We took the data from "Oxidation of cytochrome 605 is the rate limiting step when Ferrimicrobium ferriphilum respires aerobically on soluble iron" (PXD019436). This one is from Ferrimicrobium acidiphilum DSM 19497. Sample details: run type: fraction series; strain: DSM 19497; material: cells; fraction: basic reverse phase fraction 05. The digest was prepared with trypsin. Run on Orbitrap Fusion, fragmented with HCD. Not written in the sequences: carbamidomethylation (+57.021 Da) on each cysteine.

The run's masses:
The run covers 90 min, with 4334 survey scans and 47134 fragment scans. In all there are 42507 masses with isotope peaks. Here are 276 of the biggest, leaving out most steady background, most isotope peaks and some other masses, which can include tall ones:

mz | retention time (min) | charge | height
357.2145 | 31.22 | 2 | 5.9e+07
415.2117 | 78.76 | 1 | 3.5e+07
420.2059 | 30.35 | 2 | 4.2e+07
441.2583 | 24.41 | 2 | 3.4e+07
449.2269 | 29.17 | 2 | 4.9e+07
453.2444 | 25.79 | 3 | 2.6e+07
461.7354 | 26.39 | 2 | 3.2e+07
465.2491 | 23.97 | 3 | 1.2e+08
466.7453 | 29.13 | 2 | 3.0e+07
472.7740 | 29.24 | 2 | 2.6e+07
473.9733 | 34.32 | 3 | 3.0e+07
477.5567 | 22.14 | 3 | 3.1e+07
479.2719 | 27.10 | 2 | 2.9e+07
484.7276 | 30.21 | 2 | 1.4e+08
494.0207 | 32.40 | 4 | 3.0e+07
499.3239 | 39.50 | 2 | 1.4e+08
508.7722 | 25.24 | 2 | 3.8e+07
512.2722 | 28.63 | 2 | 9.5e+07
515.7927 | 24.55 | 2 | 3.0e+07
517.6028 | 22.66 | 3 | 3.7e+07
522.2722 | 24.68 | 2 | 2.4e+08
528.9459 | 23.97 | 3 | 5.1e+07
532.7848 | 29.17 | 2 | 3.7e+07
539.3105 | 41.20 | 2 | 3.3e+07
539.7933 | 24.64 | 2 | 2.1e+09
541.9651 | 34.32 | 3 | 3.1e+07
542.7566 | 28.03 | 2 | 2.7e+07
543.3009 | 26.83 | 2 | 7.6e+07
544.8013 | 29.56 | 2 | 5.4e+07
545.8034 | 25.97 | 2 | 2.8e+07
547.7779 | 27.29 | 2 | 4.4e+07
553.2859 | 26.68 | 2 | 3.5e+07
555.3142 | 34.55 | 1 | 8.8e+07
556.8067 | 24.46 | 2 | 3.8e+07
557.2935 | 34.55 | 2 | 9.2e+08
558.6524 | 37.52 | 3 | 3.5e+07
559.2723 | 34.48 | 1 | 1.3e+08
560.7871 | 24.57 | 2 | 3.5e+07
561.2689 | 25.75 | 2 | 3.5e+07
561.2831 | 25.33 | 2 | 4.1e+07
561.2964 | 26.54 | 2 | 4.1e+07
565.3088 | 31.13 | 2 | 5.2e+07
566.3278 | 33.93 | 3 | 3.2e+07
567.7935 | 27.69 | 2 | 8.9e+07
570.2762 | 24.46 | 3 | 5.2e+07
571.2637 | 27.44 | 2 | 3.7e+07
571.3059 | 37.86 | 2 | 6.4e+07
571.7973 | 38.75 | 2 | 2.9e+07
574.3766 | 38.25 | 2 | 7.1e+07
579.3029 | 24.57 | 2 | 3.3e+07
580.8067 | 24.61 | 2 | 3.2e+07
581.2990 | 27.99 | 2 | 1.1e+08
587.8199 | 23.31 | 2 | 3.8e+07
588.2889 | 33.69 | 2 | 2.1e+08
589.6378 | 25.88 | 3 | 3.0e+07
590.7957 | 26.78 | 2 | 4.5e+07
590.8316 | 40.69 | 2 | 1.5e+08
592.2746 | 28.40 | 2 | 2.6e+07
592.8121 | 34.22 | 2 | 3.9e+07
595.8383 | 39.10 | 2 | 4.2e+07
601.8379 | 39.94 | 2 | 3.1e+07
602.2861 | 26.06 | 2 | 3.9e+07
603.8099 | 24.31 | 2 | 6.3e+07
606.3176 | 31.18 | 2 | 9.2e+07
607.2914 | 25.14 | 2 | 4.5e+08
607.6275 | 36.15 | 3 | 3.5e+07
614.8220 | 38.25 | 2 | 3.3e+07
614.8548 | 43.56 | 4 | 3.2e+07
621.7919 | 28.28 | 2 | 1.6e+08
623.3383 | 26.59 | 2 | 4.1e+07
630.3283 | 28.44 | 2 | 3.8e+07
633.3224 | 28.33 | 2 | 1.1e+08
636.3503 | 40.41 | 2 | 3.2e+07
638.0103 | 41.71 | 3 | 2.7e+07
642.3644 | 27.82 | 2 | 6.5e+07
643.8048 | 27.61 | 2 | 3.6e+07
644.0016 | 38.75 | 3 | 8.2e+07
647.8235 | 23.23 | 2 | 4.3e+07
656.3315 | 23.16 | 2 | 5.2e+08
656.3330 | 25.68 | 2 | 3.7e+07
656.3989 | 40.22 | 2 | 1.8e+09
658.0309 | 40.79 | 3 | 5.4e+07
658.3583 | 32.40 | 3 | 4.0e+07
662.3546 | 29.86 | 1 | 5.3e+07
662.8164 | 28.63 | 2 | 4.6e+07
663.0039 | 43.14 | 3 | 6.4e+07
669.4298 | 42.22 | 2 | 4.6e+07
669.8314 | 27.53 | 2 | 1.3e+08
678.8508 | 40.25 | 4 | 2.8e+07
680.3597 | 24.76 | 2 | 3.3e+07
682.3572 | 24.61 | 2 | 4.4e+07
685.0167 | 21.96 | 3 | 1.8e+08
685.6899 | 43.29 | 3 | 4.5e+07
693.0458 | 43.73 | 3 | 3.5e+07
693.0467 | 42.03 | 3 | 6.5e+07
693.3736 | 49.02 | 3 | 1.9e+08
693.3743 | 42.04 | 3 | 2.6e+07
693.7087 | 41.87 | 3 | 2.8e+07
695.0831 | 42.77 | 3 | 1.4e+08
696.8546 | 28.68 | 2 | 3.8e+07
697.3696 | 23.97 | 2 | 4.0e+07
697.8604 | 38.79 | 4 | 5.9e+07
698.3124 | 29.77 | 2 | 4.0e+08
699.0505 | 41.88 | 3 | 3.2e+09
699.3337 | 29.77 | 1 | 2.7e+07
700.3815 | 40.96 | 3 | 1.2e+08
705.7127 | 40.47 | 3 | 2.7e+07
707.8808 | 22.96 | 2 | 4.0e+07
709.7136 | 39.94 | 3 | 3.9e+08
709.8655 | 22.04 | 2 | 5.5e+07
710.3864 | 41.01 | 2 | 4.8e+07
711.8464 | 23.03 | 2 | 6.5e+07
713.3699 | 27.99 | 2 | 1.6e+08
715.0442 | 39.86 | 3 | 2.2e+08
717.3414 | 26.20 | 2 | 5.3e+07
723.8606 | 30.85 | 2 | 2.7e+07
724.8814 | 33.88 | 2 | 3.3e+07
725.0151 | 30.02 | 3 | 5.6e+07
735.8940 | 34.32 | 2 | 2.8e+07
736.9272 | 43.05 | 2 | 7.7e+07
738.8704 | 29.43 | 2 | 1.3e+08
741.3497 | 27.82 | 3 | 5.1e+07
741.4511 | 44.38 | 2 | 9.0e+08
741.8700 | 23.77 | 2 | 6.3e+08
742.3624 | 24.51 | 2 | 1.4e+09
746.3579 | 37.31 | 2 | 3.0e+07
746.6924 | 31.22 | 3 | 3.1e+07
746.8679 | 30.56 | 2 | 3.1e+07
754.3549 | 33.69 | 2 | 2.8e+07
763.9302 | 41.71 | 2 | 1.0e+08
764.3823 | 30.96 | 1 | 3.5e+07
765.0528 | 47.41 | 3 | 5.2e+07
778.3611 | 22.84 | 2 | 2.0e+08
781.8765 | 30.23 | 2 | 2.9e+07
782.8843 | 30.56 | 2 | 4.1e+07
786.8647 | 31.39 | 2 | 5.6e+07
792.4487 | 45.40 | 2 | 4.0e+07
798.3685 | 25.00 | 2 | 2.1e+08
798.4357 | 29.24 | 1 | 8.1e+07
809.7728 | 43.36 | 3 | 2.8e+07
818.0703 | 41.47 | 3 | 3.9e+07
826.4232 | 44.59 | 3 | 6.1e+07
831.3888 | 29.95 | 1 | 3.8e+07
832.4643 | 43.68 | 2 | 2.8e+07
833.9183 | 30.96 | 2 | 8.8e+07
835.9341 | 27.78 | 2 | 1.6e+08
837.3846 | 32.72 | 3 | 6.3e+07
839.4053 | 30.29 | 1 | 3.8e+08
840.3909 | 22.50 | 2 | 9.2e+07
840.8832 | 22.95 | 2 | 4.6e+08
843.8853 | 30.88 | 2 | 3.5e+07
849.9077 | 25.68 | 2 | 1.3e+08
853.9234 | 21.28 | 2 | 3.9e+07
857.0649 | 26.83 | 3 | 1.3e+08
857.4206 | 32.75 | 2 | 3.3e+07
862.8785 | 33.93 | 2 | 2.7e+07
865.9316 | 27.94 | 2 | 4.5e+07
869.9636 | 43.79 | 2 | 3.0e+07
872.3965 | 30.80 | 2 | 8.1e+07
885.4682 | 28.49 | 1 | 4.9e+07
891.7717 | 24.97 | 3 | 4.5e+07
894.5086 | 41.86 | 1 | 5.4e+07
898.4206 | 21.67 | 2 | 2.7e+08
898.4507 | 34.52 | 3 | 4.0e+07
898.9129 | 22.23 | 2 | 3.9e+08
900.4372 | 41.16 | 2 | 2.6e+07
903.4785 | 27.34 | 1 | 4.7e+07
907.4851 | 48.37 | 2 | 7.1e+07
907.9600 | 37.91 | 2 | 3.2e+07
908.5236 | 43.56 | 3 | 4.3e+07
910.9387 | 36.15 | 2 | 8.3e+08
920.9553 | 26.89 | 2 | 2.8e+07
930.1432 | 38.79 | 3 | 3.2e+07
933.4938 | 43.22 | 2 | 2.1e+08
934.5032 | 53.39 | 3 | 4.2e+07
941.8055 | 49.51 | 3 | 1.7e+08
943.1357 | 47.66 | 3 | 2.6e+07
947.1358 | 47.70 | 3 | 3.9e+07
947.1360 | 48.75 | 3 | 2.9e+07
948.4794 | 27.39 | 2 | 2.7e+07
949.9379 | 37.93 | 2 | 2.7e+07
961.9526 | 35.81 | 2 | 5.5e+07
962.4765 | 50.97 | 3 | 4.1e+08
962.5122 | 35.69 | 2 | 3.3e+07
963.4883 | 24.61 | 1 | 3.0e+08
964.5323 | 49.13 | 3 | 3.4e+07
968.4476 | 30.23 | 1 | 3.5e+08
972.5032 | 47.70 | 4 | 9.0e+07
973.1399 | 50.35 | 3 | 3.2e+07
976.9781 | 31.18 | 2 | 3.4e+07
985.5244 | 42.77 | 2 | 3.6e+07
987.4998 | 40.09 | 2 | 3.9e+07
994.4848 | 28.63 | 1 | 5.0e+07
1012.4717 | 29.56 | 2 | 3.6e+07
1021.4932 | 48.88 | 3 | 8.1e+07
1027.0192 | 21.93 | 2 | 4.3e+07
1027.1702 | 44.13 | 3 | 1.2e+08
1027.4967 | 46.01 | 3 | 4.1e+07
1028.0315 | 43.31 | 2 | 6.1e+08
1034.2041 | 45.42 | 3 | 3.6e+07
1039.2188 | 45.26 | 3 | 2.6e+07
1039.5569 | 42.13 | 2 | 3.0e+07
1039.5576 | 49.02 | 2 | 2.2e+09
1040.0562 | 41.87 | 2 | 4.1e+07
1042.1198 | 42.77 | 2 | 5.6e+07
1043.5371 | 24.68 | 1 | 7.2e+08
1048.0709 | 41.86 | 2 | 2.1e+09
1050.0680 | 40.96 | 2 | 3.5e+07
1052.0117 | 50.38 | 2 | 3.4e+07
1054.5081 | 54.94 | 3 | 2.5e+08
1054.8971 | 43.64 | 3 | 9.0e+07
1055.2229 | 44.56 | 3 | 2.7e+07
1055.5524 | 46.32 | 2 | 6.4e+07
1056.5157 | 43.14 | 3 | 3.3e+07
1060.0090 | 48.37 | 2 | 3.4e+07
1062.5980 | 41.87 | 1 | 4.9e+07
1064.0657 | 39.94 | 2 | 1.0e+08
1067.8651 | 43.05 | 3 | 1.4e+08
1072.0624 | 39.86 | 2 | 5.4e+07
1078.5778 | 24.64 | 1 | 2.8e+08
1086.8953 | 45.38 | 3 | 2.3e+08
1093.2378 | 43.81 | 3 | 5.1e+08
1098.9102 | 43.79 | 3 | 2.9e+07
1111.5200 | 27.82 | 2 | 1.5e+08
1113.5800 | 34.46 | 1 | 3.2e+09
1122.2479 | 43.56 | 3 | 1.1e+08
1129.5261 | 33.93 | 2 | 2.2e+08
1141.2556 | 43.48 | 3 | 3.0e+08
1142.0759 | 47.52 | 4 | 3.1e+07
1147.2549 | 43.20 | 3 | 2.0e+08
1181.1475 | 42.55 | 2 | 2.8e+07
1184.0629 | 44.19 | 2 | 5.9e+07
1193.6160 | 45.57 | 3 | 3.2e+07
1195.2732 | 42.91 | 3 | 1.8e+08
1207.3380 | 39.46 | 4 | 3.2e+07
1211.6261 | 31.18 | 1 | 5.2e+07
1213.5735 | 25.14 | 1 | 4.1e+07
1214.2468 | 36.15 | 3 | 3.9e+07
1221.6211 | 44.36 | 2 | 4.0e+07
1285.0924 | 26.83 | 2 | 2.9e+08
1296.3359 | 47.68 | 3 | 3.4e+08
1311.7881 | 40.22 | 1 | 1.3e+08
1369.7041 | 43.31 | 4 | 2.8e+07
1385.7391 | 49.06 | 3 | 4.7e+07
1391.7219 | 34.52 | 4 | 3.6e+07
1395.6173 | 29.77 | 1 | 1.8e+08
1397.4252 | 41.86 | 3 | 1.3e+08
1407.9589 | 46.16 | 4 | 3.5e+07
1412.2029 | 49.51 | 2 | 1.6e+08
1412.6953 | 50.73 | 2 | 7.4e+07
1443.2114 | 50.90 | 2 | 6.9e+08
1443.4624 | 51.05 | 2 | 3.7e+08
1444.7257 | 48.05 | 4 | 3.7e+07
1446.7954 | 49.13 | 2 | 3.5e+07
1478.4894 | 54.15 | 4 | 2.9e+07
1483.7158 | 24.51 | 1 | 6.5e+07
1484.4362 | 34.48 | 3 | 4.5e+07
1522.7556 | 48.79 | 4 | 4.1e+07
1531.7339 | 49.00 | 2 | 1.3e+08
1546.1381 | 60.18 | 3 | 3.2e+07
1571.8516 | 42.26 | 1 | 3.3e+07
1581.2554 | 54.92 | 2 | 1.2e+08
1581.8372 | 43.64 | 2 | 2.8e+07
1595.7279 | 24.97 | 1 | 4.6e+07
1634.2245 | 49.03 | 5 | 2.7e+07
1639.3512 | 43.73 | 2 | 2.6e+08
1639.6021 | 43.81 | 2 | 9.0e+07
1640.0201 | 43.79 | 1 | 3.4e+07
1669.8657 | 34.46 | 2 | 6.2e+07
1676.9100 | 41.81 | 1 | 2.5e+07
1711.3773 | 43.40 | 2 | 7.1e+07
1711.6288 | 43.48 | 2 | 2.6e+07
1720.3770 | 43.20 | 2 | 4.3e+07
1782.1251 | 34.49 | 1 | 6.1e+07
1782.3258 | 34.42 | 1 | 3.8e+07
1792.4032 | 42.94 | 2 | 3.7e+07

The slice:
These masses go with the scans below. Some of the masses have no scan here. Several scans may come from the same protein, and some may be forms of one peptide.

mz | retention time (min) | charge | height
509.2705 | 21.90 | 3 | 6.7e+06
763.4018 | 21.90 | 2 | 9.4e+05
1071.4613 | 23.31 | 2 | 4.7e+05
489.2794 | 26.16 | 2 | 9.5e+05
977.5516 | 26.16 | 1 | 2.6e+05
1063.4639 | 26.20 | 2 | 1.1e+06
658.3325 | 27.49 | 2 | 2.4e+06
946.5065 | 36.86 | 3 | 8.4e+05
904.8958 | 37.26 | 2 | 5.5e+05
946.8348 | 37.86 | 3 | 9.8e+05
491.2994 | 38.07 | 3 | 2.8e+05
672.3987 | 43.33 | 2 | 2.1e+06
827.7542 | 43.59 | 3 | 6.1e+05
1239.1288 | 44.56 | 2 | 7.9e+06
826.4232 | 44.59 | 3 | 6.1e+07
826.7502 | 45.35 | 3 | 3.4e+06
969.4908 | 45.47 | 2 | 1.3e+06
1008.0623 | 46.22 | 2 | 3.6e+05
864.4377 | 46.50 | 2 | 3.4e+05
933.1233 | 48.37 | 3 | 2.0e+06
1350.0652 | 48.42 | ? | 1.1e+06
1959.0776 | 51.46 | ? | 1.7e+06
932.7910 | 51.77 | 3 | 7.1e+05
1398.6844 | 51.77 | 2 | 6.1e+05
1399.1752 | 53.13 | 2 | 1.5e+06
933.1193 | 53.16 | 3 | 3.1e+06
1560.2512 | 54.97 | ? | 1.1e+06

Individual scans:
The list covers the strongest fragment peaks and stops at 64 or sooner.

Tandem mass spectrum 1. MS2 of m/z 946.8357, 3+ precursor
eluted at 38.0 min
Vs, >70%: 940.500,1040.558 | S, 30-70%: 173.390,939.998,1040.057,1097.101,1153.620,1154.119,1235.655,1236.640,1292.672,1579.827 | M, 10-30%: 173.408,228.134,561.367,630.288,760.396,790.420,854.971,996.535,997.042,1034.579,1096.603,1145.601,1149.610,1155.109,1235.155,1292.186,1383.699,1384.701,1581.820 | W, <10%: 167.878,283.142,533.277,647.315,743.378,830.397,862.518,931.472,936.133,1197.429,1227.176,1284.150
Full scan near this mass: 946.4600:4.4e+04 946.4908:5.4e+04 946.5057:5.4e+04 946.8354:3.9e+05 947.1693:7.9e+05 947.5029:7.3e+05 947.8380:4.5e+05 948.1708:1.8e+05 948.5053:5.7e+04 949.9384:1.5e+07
Rank 1: AAINYNLSIGNKPVFSN(+0.98)GDTTVTVTLK - secure
From: Bacterial extracellular solute-binding protein (FEAC_09250, A0A0D8FVB3)
Fragment matches:
228.134 → IN internal
533.277 → b5+
561.367 → y5+
630.288 → b6-NH3+
647.315 → b6+
743.378 → b7-NH3+
760.396 → b7+
790.420 → y15++
830.397 → b8-NH3+
862.518 → y8+
931.472 → b18++
939.998 → y18++
940.500 → y18++ isotope
996.535 → y19++
997.042 → y19++ isotope
1034.579 → y10+
1040.057 → y20++
1040.558 → y20++ isotope
1096.603 → y21++
1097.101 → y21++ isotope
1149.610 → y11+
1153.620 → y22++
1154.119 → y22++ isotope
1235.155 → y23++
1235.655 → y23++ isotope
1236.640 → y12+
1292.186 → y24++
1383.699 → y13+
1384.701 → y13+ isotope
1579.827 → y15+

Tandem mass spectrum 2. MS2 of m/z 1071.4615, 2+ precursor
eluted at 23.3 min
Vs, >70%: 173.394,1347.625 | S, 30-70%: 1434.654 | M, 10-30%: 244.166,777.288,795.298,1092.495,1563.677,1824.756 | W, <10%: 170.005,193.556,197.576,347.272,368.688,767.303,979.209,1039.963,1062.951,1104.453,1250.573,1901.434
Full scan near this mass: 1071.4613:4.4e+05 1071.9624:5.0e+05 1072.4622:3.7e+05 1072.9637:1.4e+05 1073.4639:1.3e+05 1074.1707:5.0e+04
Rank 1: GIM(+15.99)TCESPGTSATECGSGVPK - probable
From: Bacterial extracellular solute-binding protein (FEAC_09250, A0A0D8FVB3)
Fragment matches:
244.166 → y2+
767.303 → a7+
777.288 → b7-H2O+
795.298 → b7+
1062.951 → prec-NH3++
1092.495 → y11+
1250.573 → y13+
1347.625 → y14+
1434.654 → y15+
1563.677 → y16+
1824.756 → y18+

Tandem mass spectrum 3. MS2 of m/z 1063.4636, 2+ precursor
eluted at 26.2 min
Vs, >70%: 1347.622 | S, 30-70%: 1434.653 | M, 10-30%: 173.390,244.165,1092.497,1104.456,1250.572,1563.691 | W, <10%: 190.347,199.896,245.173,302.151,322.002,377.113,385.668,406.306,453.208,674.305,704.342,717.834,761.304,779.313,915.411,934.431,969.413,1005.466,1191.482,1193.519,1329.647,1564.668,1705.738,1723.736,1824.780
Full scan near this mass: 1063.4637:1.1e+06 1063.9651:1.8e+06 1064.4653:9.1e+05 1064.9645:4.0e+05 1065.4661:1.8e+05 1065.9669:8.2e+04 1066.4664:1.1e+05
Against scan 2, this peptide measures about 16.00 Da lighter. Recurring here: that scan's y2+, y11+, y13+, y14+, y15+, y16+ and y18+. Shifted by that mass: scan 2's b7+ to 779.313.
Rank 1: GIMTCESPGTSATECGSGVPK - secure
From: Bacterial extracellular solute-binding protein (FEAC_09250, A0A0D8FVB3)
Fragment matches:
244.165 → y2+
302.151 → b3+
377.113 → CES internal
674.305 → y14++
704.342 → y7+
717.834 → y15++
761.304 → b7-H2O+
779.313 → b7+
934.431 → y9+
969.413 → y19-H2O++
1005.466 → y10+
1092.497 → y11+
1250.572 → y13+
1347.622 → y14+
1434.653 → y15+
1563.691 → y16+
1705.738 → y17-H2O+
1723.736 → y17+
1824.780 → y18+

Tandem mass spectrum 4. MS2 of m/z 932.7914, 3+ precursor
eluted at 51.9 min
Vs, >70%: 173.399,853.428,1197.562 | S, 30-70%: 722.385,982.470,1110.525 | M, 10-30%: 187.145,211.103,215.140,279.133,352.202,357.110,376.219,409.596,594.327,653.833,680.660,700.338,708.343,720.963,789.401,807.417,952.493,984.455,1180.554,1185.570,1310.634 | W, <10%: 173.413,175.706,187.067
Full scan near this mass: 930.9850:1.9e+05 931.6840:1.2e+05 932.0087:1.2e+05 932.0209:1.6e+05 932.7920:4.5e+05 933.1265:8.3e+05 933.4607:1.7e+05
Rank 1: TLTFNMVYASGLTSLSQEMGAFASAAK - probable
From: Bacterial extracellular solute-binding protein (FEAC_09250, A0A0D8FVB3)
Fragment matches:
187.145 → a2+
215.140 → b2+
376.219 → y4+
594.327 → y6+
708.343 → b6+
722.385 → y8+
789.401 → b7-H2O+
807.417 → b7+
853.428 → y9+
982.470 → y10+
1110.525 → y11+
1185.570 → b11+
1197.562 → y12+
1310.634 → y13+

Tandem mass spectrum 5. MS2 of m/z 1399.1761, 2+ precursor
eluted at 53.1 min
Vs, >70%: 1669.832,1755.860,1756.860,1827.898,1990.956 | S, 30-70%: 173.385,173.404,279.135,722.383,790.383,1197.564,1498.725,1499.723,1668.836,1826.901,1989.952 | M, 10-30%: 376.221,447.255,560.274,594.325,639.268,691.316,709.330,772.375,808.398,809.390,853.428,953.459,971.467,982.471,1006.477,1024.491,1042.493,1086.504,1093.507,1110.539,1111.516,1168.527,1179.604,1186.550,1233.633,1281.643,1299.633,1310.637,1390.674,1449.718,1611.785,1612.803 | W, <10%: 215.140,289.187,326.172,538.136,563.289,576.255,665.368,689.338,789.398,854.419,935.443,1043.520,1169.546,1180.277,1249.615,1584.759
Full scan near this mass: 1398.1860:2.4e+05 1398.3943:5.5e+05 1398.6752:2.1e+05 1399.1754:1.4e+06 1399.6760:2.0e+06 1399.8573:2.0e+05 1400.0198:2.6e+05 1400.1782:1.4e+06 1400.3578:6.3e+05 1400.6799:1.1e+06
Against scan 4, this peptide measures about 0.99 Da heavier. The peaks in common include that scan's y4+, y6+, y8+, y9+, y10+, y11+, y12+ and y13+. Moved by the same mass: scan 4's b6+ to 709.330, b7+ to 808.398, b11+ to 1186.550.
Rank 1: TLTFN(+0.98)MVYASGLTSLSQEMGAFASAAK - probable
From: Bacterial extracellular solute-binding protein (FEAC_09250, A0A0D8FVB3)
Fragment matches:
215.140 → b2+
289.187 → y3+
376.221 → y4+
447.255 → y5+
560.274 → b5-H2O+
594.325 → y6+
665.368 → y7+
691.316 → b6-H2O+
709.330 → b6+
722.383 → y8+
790.383 → b7-H2O+
808.398 → b7+
853.428 → y9+
953.459 → b8-H2O+
971.467 → b8+
982.471 → y10+
1024.491 → b9-H2O+
1042.493 → b9+
1093.507 → y11-NH3+
1110.539 → y11+
1111.516 → b10-H2O+
1168.527 → b11-H2O+
1186.550 → b11+
1197.564 → y12+
1299.633 → b12+
1310.637 → y13+
1390.674 → prec-NH3++
1498.725 → y15+
1499.723 → y15+ isotope
1668.836 → y17+
1669.832 → b16-H2O+
1755.860 → y18+
1756.860 → y18+ isotope
1826.901 → y19+
1827.898 → y19+ isotope
1989.952 → y20+
1990.956 → y20+ isotope

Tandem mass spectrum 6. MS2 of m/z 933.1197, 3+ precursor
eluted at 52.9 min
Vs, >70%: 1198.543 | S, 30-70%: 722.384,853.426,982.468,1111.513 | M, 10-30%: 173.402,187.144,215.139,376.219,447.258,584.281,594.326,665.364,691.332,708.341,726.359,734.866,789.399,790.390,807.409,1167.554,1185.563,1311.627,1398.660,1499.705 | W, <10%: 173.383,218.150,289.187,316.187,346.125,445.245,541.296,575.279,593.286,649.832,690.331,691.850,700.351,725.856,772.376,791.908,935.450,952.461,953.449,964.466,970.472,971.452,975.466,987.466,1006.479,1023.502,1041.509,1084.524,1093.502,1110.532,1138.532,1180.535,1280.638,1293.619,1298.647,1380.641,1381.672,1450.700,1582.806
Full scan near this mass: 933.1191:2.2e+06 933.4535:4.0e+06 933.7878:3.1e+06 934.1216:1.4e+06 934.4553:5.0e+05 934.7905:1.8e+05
The same neutral mass as scan 5, in a different charge state and at about the same time. A modification may sit on another residue here, which would move the fragments between the two sites. Shared peaks include scan 5's y3+, y4+, y5+, y6+, y7+, y8+, y9+ and y10+.
Rank 1: TLTFNMVYASGLTSLSQ(+0.98)EMGAFASAAK - secure
From: Bacterial extracellular solute-binding protein (FEAC_09250, A0A0D8FVB3)
Fragment matches:
187.144 → a2+
215.139 → b2+
218.150 → y2+
289.187 → y3+
316.187 → b3+
346.125 → SQ(+0.98)E internal
376.219 → y4+
445.245 → b4-H2O+
447.258 → y5+
594.326 → y6+
665.364 → y7+
690.331 → b6-H2O+
708.341 → b6+
722.384 → y8+
789.399 → b7-H2O+
807.409 → b7+
853.426 → y9+
952.461 → b8-H2O+
953.449 → b8-NH3+
964.466 → y10-H2O+
970.472 → b8+
982.468 → y10+
987.466 → y20-NH3++
1023.502 → b9-H2O+
1041.509 → b9+
1093.502 → y11-H2O+
1110.532 → b10-H2O+
1111.513 → y11+
1167.554 → b11-H2O+
1180.535 → y12-H2O+
1185.563 → b11+
1198.543 → y12+
1280.638 → b12-H2O+
1293.619 → y13-H2O+
1298.647 → b12+
1311.627 → y13+
1380.641 → y14-H2O+
1381.672 → b13-H2O+
1398.660 → y14+
1499.705 → y15+

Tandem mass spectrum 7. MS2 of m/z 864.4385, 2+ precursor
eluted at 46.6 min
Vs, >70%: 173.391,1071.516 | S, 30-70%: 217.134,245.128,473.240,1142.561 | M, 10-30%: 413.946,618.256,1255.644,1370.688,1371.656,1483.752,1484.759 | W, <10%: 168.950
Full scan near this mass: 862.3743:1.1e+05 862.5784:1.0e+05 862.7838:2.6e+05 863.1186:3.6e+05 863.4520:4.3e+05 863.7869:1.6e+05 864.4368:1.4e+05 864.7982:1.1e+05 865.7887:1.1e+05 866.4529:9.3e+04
Rank 1: PFLDLAPETWYFTK - probable
From: Bacterial extracellular solute-binding protein (FEAC_09250, A0A0D8FVB3)
Fragment matches:
217.134 → a2+
245.128 → b2+
473.240 → b4+
1071.516 → y8+
1142.561 → y9+
1255.644 → y10+
1370.688 → y11+
1483.752 → y12+
1484.759 → y12+ isotope

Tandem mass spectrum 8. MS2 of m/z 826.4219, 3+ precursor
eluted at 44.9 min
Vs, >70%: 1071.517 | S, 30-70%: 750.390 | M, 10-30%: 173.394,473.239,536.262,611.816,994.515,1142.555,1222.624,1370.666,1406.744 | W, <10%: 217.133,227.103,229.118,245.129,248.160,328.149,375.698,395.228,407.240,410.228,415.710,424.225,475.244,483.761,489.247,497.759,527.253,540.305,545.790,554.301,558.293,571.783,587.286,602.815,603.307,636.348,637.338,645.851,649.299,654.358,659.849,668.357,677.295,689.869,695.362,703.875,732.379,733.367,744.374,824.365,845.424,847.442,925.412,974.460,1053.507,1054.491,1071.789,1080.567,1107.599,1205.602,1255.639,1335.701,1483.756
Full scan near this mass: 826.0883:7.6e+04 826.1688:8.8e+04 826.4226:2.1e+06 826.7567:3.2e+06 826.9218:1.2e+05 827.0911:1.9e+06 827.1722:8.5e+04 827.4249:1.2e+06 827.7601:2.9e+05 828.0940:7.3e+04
Against scan 7, the neutral mass is about 749.38 Da heavier. Recurring here: scan 7's y8+, y9+, y10+, y11+ and y12+. Moved by the same mass: scan 7's b2+ to 994.515 (b9+ here), b4+ to 1222.624 (b11+ here).
Rank 1: LHGVTQNPFLDLAPETWYFTK - secure
From: Bacterial extracellular solute-binding protein (FEAC_09250, A0A0D8FVB3)
Fragment matches:
217.133 → PF-CO internal
227.103 → PE internal
229.118 → LD internal
245.129 → PF internal
248.160 → y2+
328.149 → PET internal
375.698 → b7++
395.228 → y3+
407.240 → b4+
415.710 → b8-NH3++
424.225 → b8++
473.239 → PFLD internal
489.247 → b9-NH3++
497.759 → b9++
527.253 → y8-H2O++
536.262 → y8++
545.790 → b10-NH3++
554.301 → b10++
558.293 → y4+
571.783 → y9++
602.815 → b11-H2O++
603.307 → b11-NH3++
611.816 → b11++
636.348 → b6+
659.849 → b12-NH3++
668.357 → b12++
677.295 → PETWY internal
695.362 → b13-NH3++
703.875 → b13++
732.379 → b7-H2O+
733.367 → b7-NH3+
744.374 → y5+
750.390 → b7+
824.365 → PETWYF internal
845.424 → y6+
847.442 → b8+
974.460 → y7+
994.515 → b9+
1053.507 → y8-H2O+
1054.491 → y8-NH3+
1071.517 → y8+
1107.599 → b10+
1142.555 → y9+
1205.602 → b11-NH3+
1222.624 → b11+
1255.639 → y10+
1335.701 → b12+
1370.666 → y11+
1406.744 → b13+
1483.756 → y12+

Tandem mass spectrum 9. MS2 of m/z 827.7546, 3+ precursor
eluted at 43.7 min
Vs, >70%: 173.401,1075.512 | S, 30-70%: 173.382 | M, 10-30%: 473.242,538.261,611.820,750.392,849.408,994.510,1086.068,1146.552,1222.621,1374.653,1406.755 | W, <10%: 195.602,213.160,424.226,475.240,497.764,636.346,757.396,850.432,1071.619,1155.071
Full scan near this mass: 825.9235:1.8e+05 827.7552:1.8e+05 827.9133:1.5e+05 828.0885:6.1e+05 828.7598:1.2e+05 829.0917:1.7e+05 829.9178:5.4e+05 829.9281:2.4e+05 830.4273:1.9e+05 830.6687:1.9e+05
Rank 1: LHGVTQNPFLDLAPETW(+3.99)YFTK - outside chance
From: Bacterial extracellular solute-binding protein (FEAC_09250, A0A0D8FVB3), if the peptide is right
Fragment matches:
424.226 → b8++
473.242 → PFLD internal
497.764 → b9++
538.261 → y8++
611.820 → b11++
636.346 → b6+
750.392 → b7+
849.408 → y6+
994.510 → b9+
1075.512 → y8+
1146.552 → y9+
1222.621 → b11+
1374.653 → y11+
1406.755 → b13+

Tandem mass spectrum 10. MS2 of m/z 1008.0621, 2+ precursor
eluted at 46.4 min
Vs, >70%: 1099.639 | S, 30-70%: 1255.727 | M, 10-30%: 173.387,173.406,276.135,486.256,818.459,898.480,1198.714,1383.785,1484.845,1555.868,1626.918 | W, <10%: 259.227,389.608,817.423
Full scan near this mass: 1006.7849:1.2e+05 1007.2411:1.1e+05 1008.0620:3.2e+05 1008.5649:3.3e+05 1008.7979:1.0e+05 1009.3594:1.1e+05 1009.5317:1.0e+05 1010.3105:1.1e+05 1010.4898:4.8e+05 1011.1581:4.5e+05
Rank 1: GFALAATQGVPAILQ(+0.98)SAISAK - favoured
From: Low-affinity putrescine importer PlaP (plaP2, A0A0D8FT58), if the peptide is right
Fragment matches:
276.135 → b3+
817.423 → b9+
818.459 → y8+
898.480 → b10-H2O+
1099.639 → y11+
1198.714 → y12+
1255.727 → y13+
1383.785 → y14+
1484.845 → y15+
1555.868 → y16+
1626.918 → y17+

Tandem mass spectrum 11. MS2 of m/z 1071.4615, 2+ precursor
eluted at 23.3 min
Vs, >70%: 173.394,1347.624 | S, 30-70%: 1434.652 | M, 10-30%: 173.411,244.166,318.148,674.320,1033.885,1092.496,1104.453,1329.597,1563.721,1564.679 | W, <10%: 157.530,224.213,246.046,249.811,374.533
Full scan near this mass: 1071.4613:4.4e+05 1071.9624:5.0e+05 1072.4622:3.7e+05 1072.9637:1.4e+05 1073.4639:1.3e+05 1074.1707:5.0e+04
The same precursor as scan 2 and at about the same time. Shared peaks include that scan's y2+, y11+, y14+ and y15+.
Rank 1: GIM(+15.99)TCESPGTSATECGSGVPK - probable
From: Bacterial extracellular solute-binding protein (FEAC_09250, A0A0D8FVB3)
Fragment matches:
244.166 → y2+
318.148 → b3+
674.320 → y14++
1092.496 → y11+
1347.624 → y14+
1434.652 → y15+

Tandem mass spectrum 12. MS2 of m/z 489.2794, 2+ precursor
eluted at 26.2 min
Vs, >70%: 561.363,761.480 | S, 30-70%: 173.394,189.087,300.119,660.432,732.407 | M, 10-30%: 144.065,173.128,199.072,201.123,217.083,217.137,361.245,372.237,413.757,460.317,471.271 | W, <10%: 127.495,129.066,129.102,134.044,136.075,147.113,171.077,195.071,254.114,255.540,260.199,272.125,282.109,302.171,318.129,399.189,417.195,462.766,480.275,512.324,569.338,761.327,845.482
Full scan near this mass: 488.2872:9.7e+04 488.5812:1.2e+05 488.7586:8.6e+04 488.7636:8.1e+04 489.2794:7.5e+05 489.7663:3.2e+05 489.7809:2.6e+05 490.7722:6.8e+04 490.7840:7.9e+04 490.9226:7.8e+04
Rank 1: DTTVTVTLK - secure
From: Bacterial extracellular solute-binding protein (FEAC_09250, A0A0D8FVB3)
Fragment matches:
129.102 → y1-H2O+
147.113 → y1+
173.128 → TV-CO internal
189.087 → a2+
199.072 → b2-H2O+
201.123 → TV internal
217.083 → b2+
260.199 → y2+
300.119 → b3-H2O+
302.171 → TTV internal
318.129 → b3+
361.245 → y3+
372.237 → y7-H2O++
399.189 → b4-H2O+
417.195 → b4+
460.317 → y4+
480.275 → prec-H2O++
561.363 → y5+
660.432 → y6+
761.480 → y7+

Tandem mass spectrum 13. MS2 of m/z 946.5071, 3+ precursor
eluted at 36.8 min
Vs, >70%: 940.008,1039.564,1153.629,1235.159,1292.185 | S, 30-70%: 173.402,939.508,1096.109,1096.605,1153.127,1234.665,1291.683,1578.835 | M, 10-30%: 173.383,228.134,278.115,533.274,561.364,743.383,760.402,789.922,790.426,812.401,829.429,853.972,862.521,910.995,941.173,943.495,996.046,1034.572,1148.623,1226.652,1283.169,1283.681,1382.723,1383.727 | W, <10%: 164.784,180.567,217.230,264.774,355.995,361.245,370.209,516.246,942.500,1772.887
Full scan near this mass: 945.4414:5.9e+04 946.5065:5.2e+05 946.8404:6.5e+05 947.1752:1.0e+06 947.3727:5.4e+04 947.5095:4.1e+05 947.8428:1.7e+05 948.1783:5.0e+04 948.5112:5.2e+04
Compared with scan 1, this peptide measures about 0.99 Da lighter. Shared peaks include that scan's b5+, b7+, y5+, y8+ and y10+. Shifted by that mass, divided by the ion's charge: scan 1's y11+ to 1148.623, y13+ to 1382.723, y15+ to 1578.835, y15++ to 789.922, y18++ to 939.508.
Rank 1: AAINYNLSIGNKPVFSNGDTTVTVTLK - secure
From: Bacterial extracellular solute-binding protein (FEAC_09250, A0A0D8FVB3)
Fragment matches:
228.134 → IN internal
278.115 → NY internal
361.245 → y3+
370.209 → b4+
516.246 → b5-NH3+
533.274 → b5+
561.364 → y5+
743.383 → b7-NH3+
760.402 → b7+
789.922 → y15++
790.426 → y15++ isotope
829.429 → b8-H2O+
853.972 → y16++
862.521 → y8+
910.995 → y17++
939.508 → y18++
940.008 → y18++ isotope
942.500 → b9-H2O+
943.495 → b9-NH3+
996.046 → y19++
1034.572 → y10+
1039.564 → y20++
1096.109 → y21++
1096.605 → y21++ isotope
1148.623 → y11+
1153.127 → y22++
1153.629 → y22++ isotope
1234.665 → y23++
1235.159 → y23++ isotope
1283.169 → y24-NH3++
1283.681 → y24-NH3++ isotope
1291.683 → y24++
1292.185 → y24++ isotope
1382.723 → y13+
1383.727 → y26++
1578.835 → y15+

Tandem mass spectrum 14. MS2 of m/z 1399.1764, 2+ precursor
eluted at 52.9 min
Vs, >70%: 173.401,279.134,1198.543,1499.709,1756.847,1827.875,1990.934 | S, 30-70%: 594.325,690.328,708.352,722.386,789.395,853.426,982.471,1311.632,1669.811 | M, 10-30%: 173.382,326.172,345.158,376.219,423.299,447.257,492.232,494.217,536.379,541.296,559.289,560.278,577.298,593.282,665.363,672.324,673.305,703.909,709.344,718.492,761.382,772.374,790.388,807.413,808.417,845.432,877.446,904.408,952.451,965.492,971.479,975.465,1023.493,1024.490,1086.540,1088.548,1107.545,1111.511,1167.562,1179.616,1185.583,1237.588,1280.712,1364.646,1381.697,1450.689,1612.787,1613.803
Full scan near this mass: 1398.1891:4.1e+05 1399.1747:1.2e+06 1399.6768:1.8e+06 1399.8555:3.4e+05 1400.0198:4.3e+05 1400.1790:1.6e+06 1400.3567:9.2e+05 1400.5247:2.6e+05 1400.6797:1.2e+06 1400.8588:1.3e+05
Same precursor as scan 5 and at about the same time. A modification may sit on another residue here, which would move the fragments between the two sites. Recurring here: scan 5's y4+, y5+, y6+, y7+, y8+, y9+ and y10+.
Rank 1: TLTFNMVYASGLTSLSQ(+0.98)EMGAFASAAK - secure
From: Bacterial extracellular solute-binding protein (FEAC_09250, A0A0D8FVB3)
Fragment matches:
345.158 → NMV internal
376.219 → y4+
447.257 → y5+
492.232 → FNMV internal
559.289 → b5-H2O+
560.278 → b5-NH3+
577.298 → b5+
594.325 → y6+
665.363 → y7+
690.328 → b6-H2O+
722.386 → y8+
789.395 → b7-H2O+
790.388 → b7-NH3+
807.413 → b7+
853.426 → y9+
982.471 → y10+
1023.493 → b9-H2O+
1024.490 → b9-NH3+
1111.511 → y11+
1167.562 → b11-H2O+
1198.543 → y12+
1311.632 → y13+
1381.697 → b13-H2O+
1499.709 → y15+
1612.787 → y16+
1613.803 → y16+ isotope
1669.811 → y17+
1756.847 → y18+
1827.875 → y19+
1990.934 → y20+

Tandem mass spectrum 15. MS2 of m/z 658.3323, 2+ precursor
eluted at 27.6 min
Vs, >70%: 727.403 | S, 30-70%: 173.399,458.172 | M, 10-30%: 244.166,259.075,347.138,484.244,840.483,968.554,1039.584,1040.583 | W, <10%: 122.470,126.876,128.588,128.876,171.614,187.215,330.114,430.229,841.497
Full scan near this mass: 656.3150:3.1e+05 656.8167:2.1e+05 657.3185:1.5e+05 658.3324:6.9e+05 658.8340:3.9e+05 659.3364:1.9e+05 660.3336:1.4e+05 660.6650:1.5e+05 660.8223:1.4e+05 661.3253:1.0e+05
Rank 1: EM(+15.99)AQIPSIGEPK - secure
From: Cytochrome bc1 complex cytochrome b subunit (qcrB, A0A0D8FWC6)
Fragment matches:
244.166 → y2+
259.075 → b2-H2O+
330.114 → b3-H2O+
347.138 → M(+15.99)AQ internal
430.229 → y4+
458.172 → b4-H2O+
484.244 → PSIGE internal
727.403 → y7+
840.483 → y8+
968.554 → y9+
1039.584 → y10+
1040.583 → y10+ isotope

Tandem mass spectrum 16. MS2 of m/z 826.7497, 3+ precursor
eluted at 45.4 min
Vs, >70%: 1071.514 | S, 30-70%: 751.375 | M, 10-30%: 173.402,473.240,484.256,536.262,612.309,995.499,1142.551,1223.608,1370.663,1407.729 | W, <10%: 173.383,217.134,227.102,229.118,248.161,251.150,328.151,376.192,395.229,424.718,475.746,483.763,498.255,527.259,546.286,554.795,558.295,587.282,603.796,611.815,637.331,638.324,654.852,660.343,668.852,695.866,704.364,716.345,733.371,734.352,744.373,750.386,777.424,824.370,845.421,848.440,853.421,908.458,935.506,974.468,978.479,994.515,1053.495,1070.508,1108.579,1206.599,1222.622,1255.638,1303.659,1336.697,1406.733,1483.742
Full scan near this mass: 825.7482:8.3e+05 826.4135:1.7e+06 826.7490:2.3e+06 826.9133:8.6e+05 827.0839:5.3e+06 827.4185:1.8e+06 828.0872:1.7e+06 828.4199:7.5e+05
Against scan 8, the neutral mass is about 0.98 Da heavier. Recurring here: that scan's y6+, y7+, y8+, y8++, y9+, y10+, y11+ and y12+. Moved by the same mass, divided by the ion's charge: that scan's b6+ to 637.331, b7+ to 751.375, b7++ to 376.192, b8++ to 424.718, b9+ to 995.499.
Rank 1: LHGVTQ(+0.98)NPFLDLAPETWYFTK - probable
From: Bacterial extracellular solute-binding protein (FEAC_09250, A0A0D8FVB3)
Fragment matches:
227.102 → PE internal
229.118 → LD internal
248.161 → y2+
251.150 → b2+
328.151 → PET internal
376.192 → b7++
395.229 → y3+
424.718 → b8++
473.240 → PFLD internal
498.255 → b9++
527.259 → y8-H2O++
536.262 → y8++
546.286 → b10-NH3++
554.795 → b10++
558.295 → y4+
603.796 → b11-NH3++
612.309 → b11++
637.331 → b6+
660.343 → b12-NH3++
668.852 → b12++
704.364 → b13++
733.371 → b7-H2O+
734.352 → b7-NH3+
744.373 → y5+
751.375 → b7+
845.421 → y6+
974.468 → y7+
978.479 → b9-NH3+
995.499 → b9+
1053.495 → y8-H2O+
1071.514 → y8+
1108.579 → b10+
1142.551 → y9+
1223.608 → b11+
1255.638 → y10+
1336.697 → b12+
1370.663 → y11+
1407.729 → b13+
1483.742 → y12+

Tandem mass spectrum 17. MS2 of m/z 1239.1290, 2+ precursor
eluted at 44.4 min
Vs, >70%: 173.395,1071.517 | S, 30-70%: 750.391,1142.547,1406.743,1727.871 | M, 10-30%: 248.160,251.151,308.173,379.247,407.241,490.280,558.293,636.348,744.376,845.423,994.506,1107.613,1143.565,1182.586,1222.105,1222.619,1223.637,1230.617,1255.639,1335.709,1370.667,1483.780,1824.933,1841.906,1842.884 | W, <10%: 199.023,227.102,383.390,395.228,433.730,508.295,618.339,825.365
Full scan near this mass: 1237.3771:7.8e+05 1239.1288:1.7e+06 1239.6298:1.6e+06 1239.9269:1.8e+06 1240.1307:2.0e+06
The same neutral mass as scan 8, at another charge. The peaks in common include scan 8's y3+, y4+, y5+, y6+, y8+, y9+, y10+ and y11+.
Rank 1: LHGVTQNPFLDLAPETWYFTK - secure
From: Bacterial extracellular solute-binding protein (FEAC_09250, A0A0D8FVB3)
Fragment matches:
227.102 → PE internal
248.160 → y2+
251.151 → b2+
308.173 → b3+
379.247 → a4+
395.228 → y3+
407.241 → b4+
490.280 → b5-H2O+
508.295 → b5+
558.293 → y4+
618.339 → b6-H2O+
636.348 → b6+
744.376 → y5+
750.391 → b7+
845.423 → y6+
994.506 → b9+
1071.517 → y8+
1142.547 → y9+
1182.586 → y20++
1222.619 → b11+
1230.617 → prec-NH3++
1255.639 → y10+
1335.709 → b12+
1370.667 → y11+
1406.743 → b13+
1727.871 → y14+
1841.906 → y15+

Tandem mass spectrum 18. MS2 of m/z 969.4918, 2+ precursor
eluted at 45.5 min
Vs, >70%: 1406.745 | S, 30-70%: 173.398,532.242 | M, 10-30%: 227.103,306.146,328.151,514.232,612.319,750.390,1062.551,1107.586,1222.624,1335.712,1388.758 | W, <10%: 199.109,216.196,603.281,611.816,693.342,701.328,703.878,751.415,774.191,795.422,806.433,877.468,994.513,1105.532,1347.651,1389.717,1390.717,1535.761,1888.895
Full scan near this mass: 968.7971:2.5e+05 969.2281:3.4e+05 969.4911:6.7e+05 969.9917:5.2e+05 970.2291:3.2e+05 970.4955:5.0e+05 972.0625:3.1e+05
Compared with scan 17, the neutral mass is about 539.27 Da lighter. Recurring here: that scan's b7+, b9+, b11+, b12+ and b13+. Shifted by that mass: that scan's y6+ to 306.146 (y2+ here), y8+ to 532.242 (y4+ here), y9+ to 603.281 (y5+ here).
Rank 1: LHGVTQNPFLDLAPETW - probable
From: Bacterial extracellular solute-binding protein (FEAC_09250, A0A0D8FVB3)
Fragment matches:
199.109 → PE-CO internal
227.103 → PE internal
306.146 → y2+
328.151 → PET internal
514.232 → y4-H2O+
532.242 → y4+
603.281 → y5+
611.816 → b11++
612.319 → b11++ isotope
703.878 → b13++
750.390 → b7+
994.513 → b9+
1222.624 → b11+
1335.712 → b12+
1389.717 → b13-NH3+
1390.717 → b13-NH3+ isotope
1406.745 → b13+

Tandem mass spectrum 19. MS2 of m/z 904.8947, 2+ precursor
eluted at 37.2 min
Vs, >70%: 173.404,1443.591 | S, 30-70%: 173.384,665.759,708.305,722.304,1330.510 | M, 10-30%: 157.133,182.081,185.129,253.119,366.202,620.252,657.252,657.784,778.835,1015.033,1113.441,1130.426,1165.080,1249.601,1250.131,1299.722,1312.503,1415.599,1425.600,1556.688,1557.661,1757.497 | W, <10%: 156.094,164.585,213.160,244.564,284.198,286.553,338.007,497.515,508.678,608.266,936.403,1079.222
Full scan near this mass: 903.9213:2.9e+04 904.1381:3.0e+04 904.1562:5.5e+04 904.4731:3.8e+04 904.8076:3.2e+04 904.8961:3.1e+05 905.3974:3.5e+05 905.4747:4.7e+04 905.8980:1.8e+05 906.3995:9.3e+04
Rank 1: EALDDMHATECGILAY - probable
From: Delta-aminolevulinic acid dehydratase (hemB, A0A0D8FWJ4)
Fragment matches:
157.133 → AL-CO internal
182.081 → y1+
185.129 → AL internal
253.119 → y2+
284.198 → GIL internal
366.202 → y3+
657.252 → b6-H2O+
665.759 → b12++
722.304 → b13++
778.835 → b14++
1113.441 → b10+
1312.503 → b12-H2O+
1330.510 → b12+
1415.599 → a13+
1425.600 → b13-H2O+
1443.591 → b13+
1556.688 → b14+

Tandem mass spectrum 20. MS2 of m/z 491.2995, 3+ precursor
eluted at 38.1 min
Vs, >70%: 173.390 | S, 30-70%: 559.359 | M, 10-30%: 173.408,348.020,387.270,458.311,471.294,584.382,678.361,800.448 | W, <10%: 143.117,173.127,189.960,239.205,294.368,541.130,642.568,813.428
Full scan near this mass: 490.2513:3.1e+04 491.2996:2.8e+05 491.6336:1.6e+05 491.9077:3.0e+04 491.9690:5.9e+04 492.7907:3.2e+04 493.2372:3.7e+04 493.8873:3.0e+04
Rank 1: KQTIIESLTAIVR - secure
From: Delta-aminolevulinic acid dehydratase (hemB, A0A0D8FWJ4)
Fragment matches:
387.270 → y3+
458.311 → y4+
471.294 → b4+
559.359 → y5+
584.382 → b5+
800.448 → b7+

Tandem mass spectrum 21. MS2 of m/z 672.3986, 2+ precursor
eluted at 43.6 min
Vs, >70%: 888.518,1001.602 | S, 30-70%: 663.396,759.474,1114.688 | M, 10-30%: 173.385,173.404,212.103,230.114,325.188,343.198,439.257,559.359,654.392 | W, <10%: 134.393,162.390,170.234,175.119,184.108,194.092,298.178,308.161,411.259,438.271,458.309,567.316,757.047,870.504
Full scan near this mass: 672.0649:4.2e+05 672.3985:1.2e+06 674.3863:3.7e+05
Against scan 20, the neutral mass is about 128.09 Da lighter. Shared peaks include scan 20's y4+ and y5+. Moved by the same mass: scan 20's b4+ to 343.198 (b3+ here).
Rank 1: QTIIESLTAIVR - secure
From: Delta-aminolevulinic acid dehydratase (hemB, A0A0D8FWJ4)
Fragment matches:
175.119 → y1+
212.103 → b2-H2O+
230.114 → b2+
325.188 → b3-H2O+
343.198 → b3+
438.271 → b4-H2O+
439.257 → b4-NH3+
458.309 → y4+
559.359 → y5+
567.316 → b5-H2O+
663.396 → prec-H2O++
759.474 → y7+
870.504 → y8-H2O+
888.518 → y8+
1001.602 → y9+
1114.688 → y10+

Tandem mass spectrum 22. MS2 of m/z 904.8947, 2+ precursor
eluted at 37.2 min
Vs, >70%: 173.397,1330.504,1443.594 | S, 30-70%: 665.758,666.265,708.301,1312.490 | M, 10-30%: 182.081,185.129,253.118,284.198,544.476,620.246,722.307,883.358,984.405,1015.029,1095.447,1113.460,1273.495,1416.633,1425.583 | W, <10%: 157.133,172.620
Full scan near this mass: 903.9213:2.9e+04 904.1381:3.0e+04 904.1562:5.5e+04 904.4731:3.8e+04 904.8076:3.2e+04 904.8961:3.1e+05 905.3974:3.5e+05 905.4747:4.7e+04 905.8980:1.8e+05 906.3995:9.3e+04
Same precursor as scan 19 and at about the same time. Shared peaks include that scan's b10+, b12+, b12++, b13+, b13++, y1+ and y2+.
Rank 1: EALDDMHATECGILAY - secure
From: Delta-aminolevulinic acid dehydratase (hemB, A0A0D8FWJ4)
Fragment matches:
157.133 → AL-CO internal
182.081 → y1+
185.129 → AL internal
253.118 → y2+
284.198 → GIL internal
665.758 → b12++
666.265 → b12++ isotope
722.307 → b13++
883.358 → b8+
984.405 → b9+
1095.447 → b10-H2O+
1113.460 → b10+
1273.495 → b11+
1312.490 → b12-H2O+
1330.504 → b12+
1425.583 → b13-H2O+
1443.594 → b13+

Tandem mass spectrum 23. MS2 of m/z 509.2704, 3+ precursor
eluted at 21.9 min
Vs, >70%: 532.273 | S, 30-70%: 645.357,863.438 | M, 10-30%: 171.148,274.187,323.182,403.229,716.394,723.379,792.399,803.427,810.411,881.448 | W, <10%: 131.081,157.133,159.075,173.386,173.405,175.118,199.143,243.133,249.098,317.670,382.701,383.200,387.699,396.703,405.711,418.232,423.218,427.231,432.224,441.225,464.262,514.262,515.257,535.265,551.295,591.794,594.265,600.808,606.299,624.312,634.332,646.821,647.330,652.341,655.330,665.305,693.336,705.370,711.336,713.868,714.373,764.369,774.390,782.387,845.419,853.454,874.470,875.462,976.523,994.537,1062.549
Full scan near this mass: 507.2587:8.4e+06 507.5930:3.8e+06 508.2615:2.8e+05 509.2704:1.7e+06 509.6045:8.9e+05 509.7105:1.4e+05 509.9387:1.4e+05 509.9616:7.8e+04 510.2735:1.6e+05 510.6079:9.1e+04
Rank 1: VVQHSTASAIEEVR - secure
From: Delta-aminolevulinic acid dehydratase (hemB, A0A0D8FWJ4)
Fragment matches:
131.081 → AS-CO internal
159.075 → AS internal
171.148 → a2+
175.118 → y1+
199.143 → b2+
243.133 → IE internal
274.187 → y2+
317.670 → b6-H2O++
323.182 → y5++
396.703 → b8-H2O++
403.229 → y3+
405.711 → b8++
432.224 → b9-H2O++
441.225 → b9++
464.262 → b4+
514.262 → y4-H2O+
532.273 → y4+
551.295 → b5+
591.794 → y11-NH3++
634.332 → b6-H2O+
645.357 → y5+
652.341 → b6+
655.330 → y12-H2O++
705.370 → b7-H2O+
713.868 → y13++
714.373 → y13++ isotope
716.394 → y6+
723.379 → b7+
792.399 → b8-H2O+
803.427 → y7+
810.411 → b8+
853.454 → a9+
863.438 → b9-H2O+
874.470 → y8+
881.448 → b9+
976.523 → b10-H2O+
994.537 → b10+
1062.549 → y10+

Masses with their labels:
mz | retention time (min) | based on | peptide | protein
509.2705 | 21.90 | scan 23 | VVQHSTASAIEEVR | hemB
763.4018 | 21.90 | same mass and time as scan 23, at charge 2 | VVQHSTASAIEEVR | hemB
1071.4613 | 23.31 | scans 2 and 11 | GIM(+15.99)TCESPGTSATECGSGVPK | Bacterial extracellular solute-binding protein (A0A0D8FVB3)
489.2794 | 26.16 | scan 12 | DTTVTVTLK | Bacterial extracellular solute-binding protein (A0A0D8FVB3)
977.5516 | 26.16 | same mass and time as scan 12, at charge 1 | DTTVTVTLK | Bacterial extracellular solute-binding protein (A0A0D8FVB3)
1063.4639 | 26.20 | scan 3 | GIMTCESPGTSATECGSGVPK | Bacterial extracellular solute-binding protein (A0A0D8FVB3)
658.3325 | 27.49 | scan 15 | EM(+15.99)AQIPSIGEPK | qcrB
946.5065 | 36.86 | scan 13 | AAINYNLSIGNKPVFSNGDTTVTVTLK | Bacterial extracellular solute-binding protein (A0A0D8FVB3)
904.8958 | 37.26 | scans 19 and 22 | EALDDMHATECGILAY | hemB
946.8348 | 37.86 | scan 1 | AAINYNLSIGNKPVFSN(+0.98)GDTTVTVTLK | Bacterial extracellular solute-binding protein (A0A0D8FVB3)
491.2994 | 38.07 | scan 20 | KQTIIESLTAIVR | hemB
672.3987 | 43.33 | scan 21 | QTIIESLTAIVR | hemB
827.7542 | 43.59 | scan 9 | LHGVTQNPFLDLAPETW(+3.99)YFTK (only a guess) | Bacterial extracellular solute-binding protein (A0A0D8FVB3), if the peptide is right
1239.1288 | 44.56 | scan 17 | LHGVTQNPFLDLAPETWYFTK | Bacterial extracellular solute-binding protein (A0A0D8FVB3)
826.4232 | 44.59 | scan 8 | LHGVTQNPFLDLAPETWYFTK | Bacterial extracellular solute-binding protein (A0A0D8FVB3)
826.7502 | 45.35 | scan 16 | LHGVTQ(+0.98)NPFLDLAPETWYFTK | Bacterial extracellular solute-binding protein (A0A0D8FVB3)
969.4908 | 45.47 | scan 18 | LHGVTQNPFLDLAPETW | Bacterial extracellular solute-binding protein (A0A0D8FVB3)
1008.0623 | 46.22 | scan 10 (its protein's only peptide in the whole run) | GFALAATQGVPAILQ(+0.98)SAISAK (uncertain) | plaP2, if the peptide is right (rests on one peptide)
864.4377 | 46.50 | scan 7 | PFLDLAPETWYFTK | Bacterial extracellular solute-binding protein (A0A0D8FVB3)
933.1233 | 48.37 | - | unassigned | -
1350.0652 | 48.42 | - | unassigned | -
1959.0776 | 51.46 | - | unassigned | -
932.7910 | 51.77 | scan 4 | TLTFNMVYASGLTSLSQEMGAFASAAK | Bacterial extracellular solute-binding protein (A0A0D8FVB3)
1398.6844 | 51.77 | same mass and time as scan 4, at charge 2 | TLTFNMVYASGLTSLSQEMGAFASAAK | Bacterial extracellular solute-binding protein (A0A0D8FVB3)
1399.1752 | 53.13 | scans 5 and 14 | TLTFNMVYASGLTSLSQ(+0.98)EMGAFASAAK | Bacterial extracellular solute-binding protein (A0A0D8FVB3)
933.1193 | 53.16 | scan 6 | TLTFNMVYASGLTSLSQ(+0.98)EMGAFASAAK | Bacterial extracellular solute-binding protein (A0A0D8FVB3)
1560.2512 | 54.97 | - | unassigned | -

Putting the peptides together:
- Scans 1, 2, 3, 4, 5, 6, 7, 8, 11, 12, 13, 14, 16, 17 and 18: 7 peptides of Bacterial extracellular solute-binding protein (FEAC_09250, A0A0D8FVB3). These scans cover residues 91-117, 424-444, 447-473 and 592-612 of its 612 residues. Scan 9 may belong here too.
- Scans 19, 20, 21, 22 and 23: 4 peptides of Delta-aminolevulinic acid dehydratase (hemB, A0A0D8FWJ4). These scans cover residues 52-65, 178-193 and 294-306 of its 324 residues.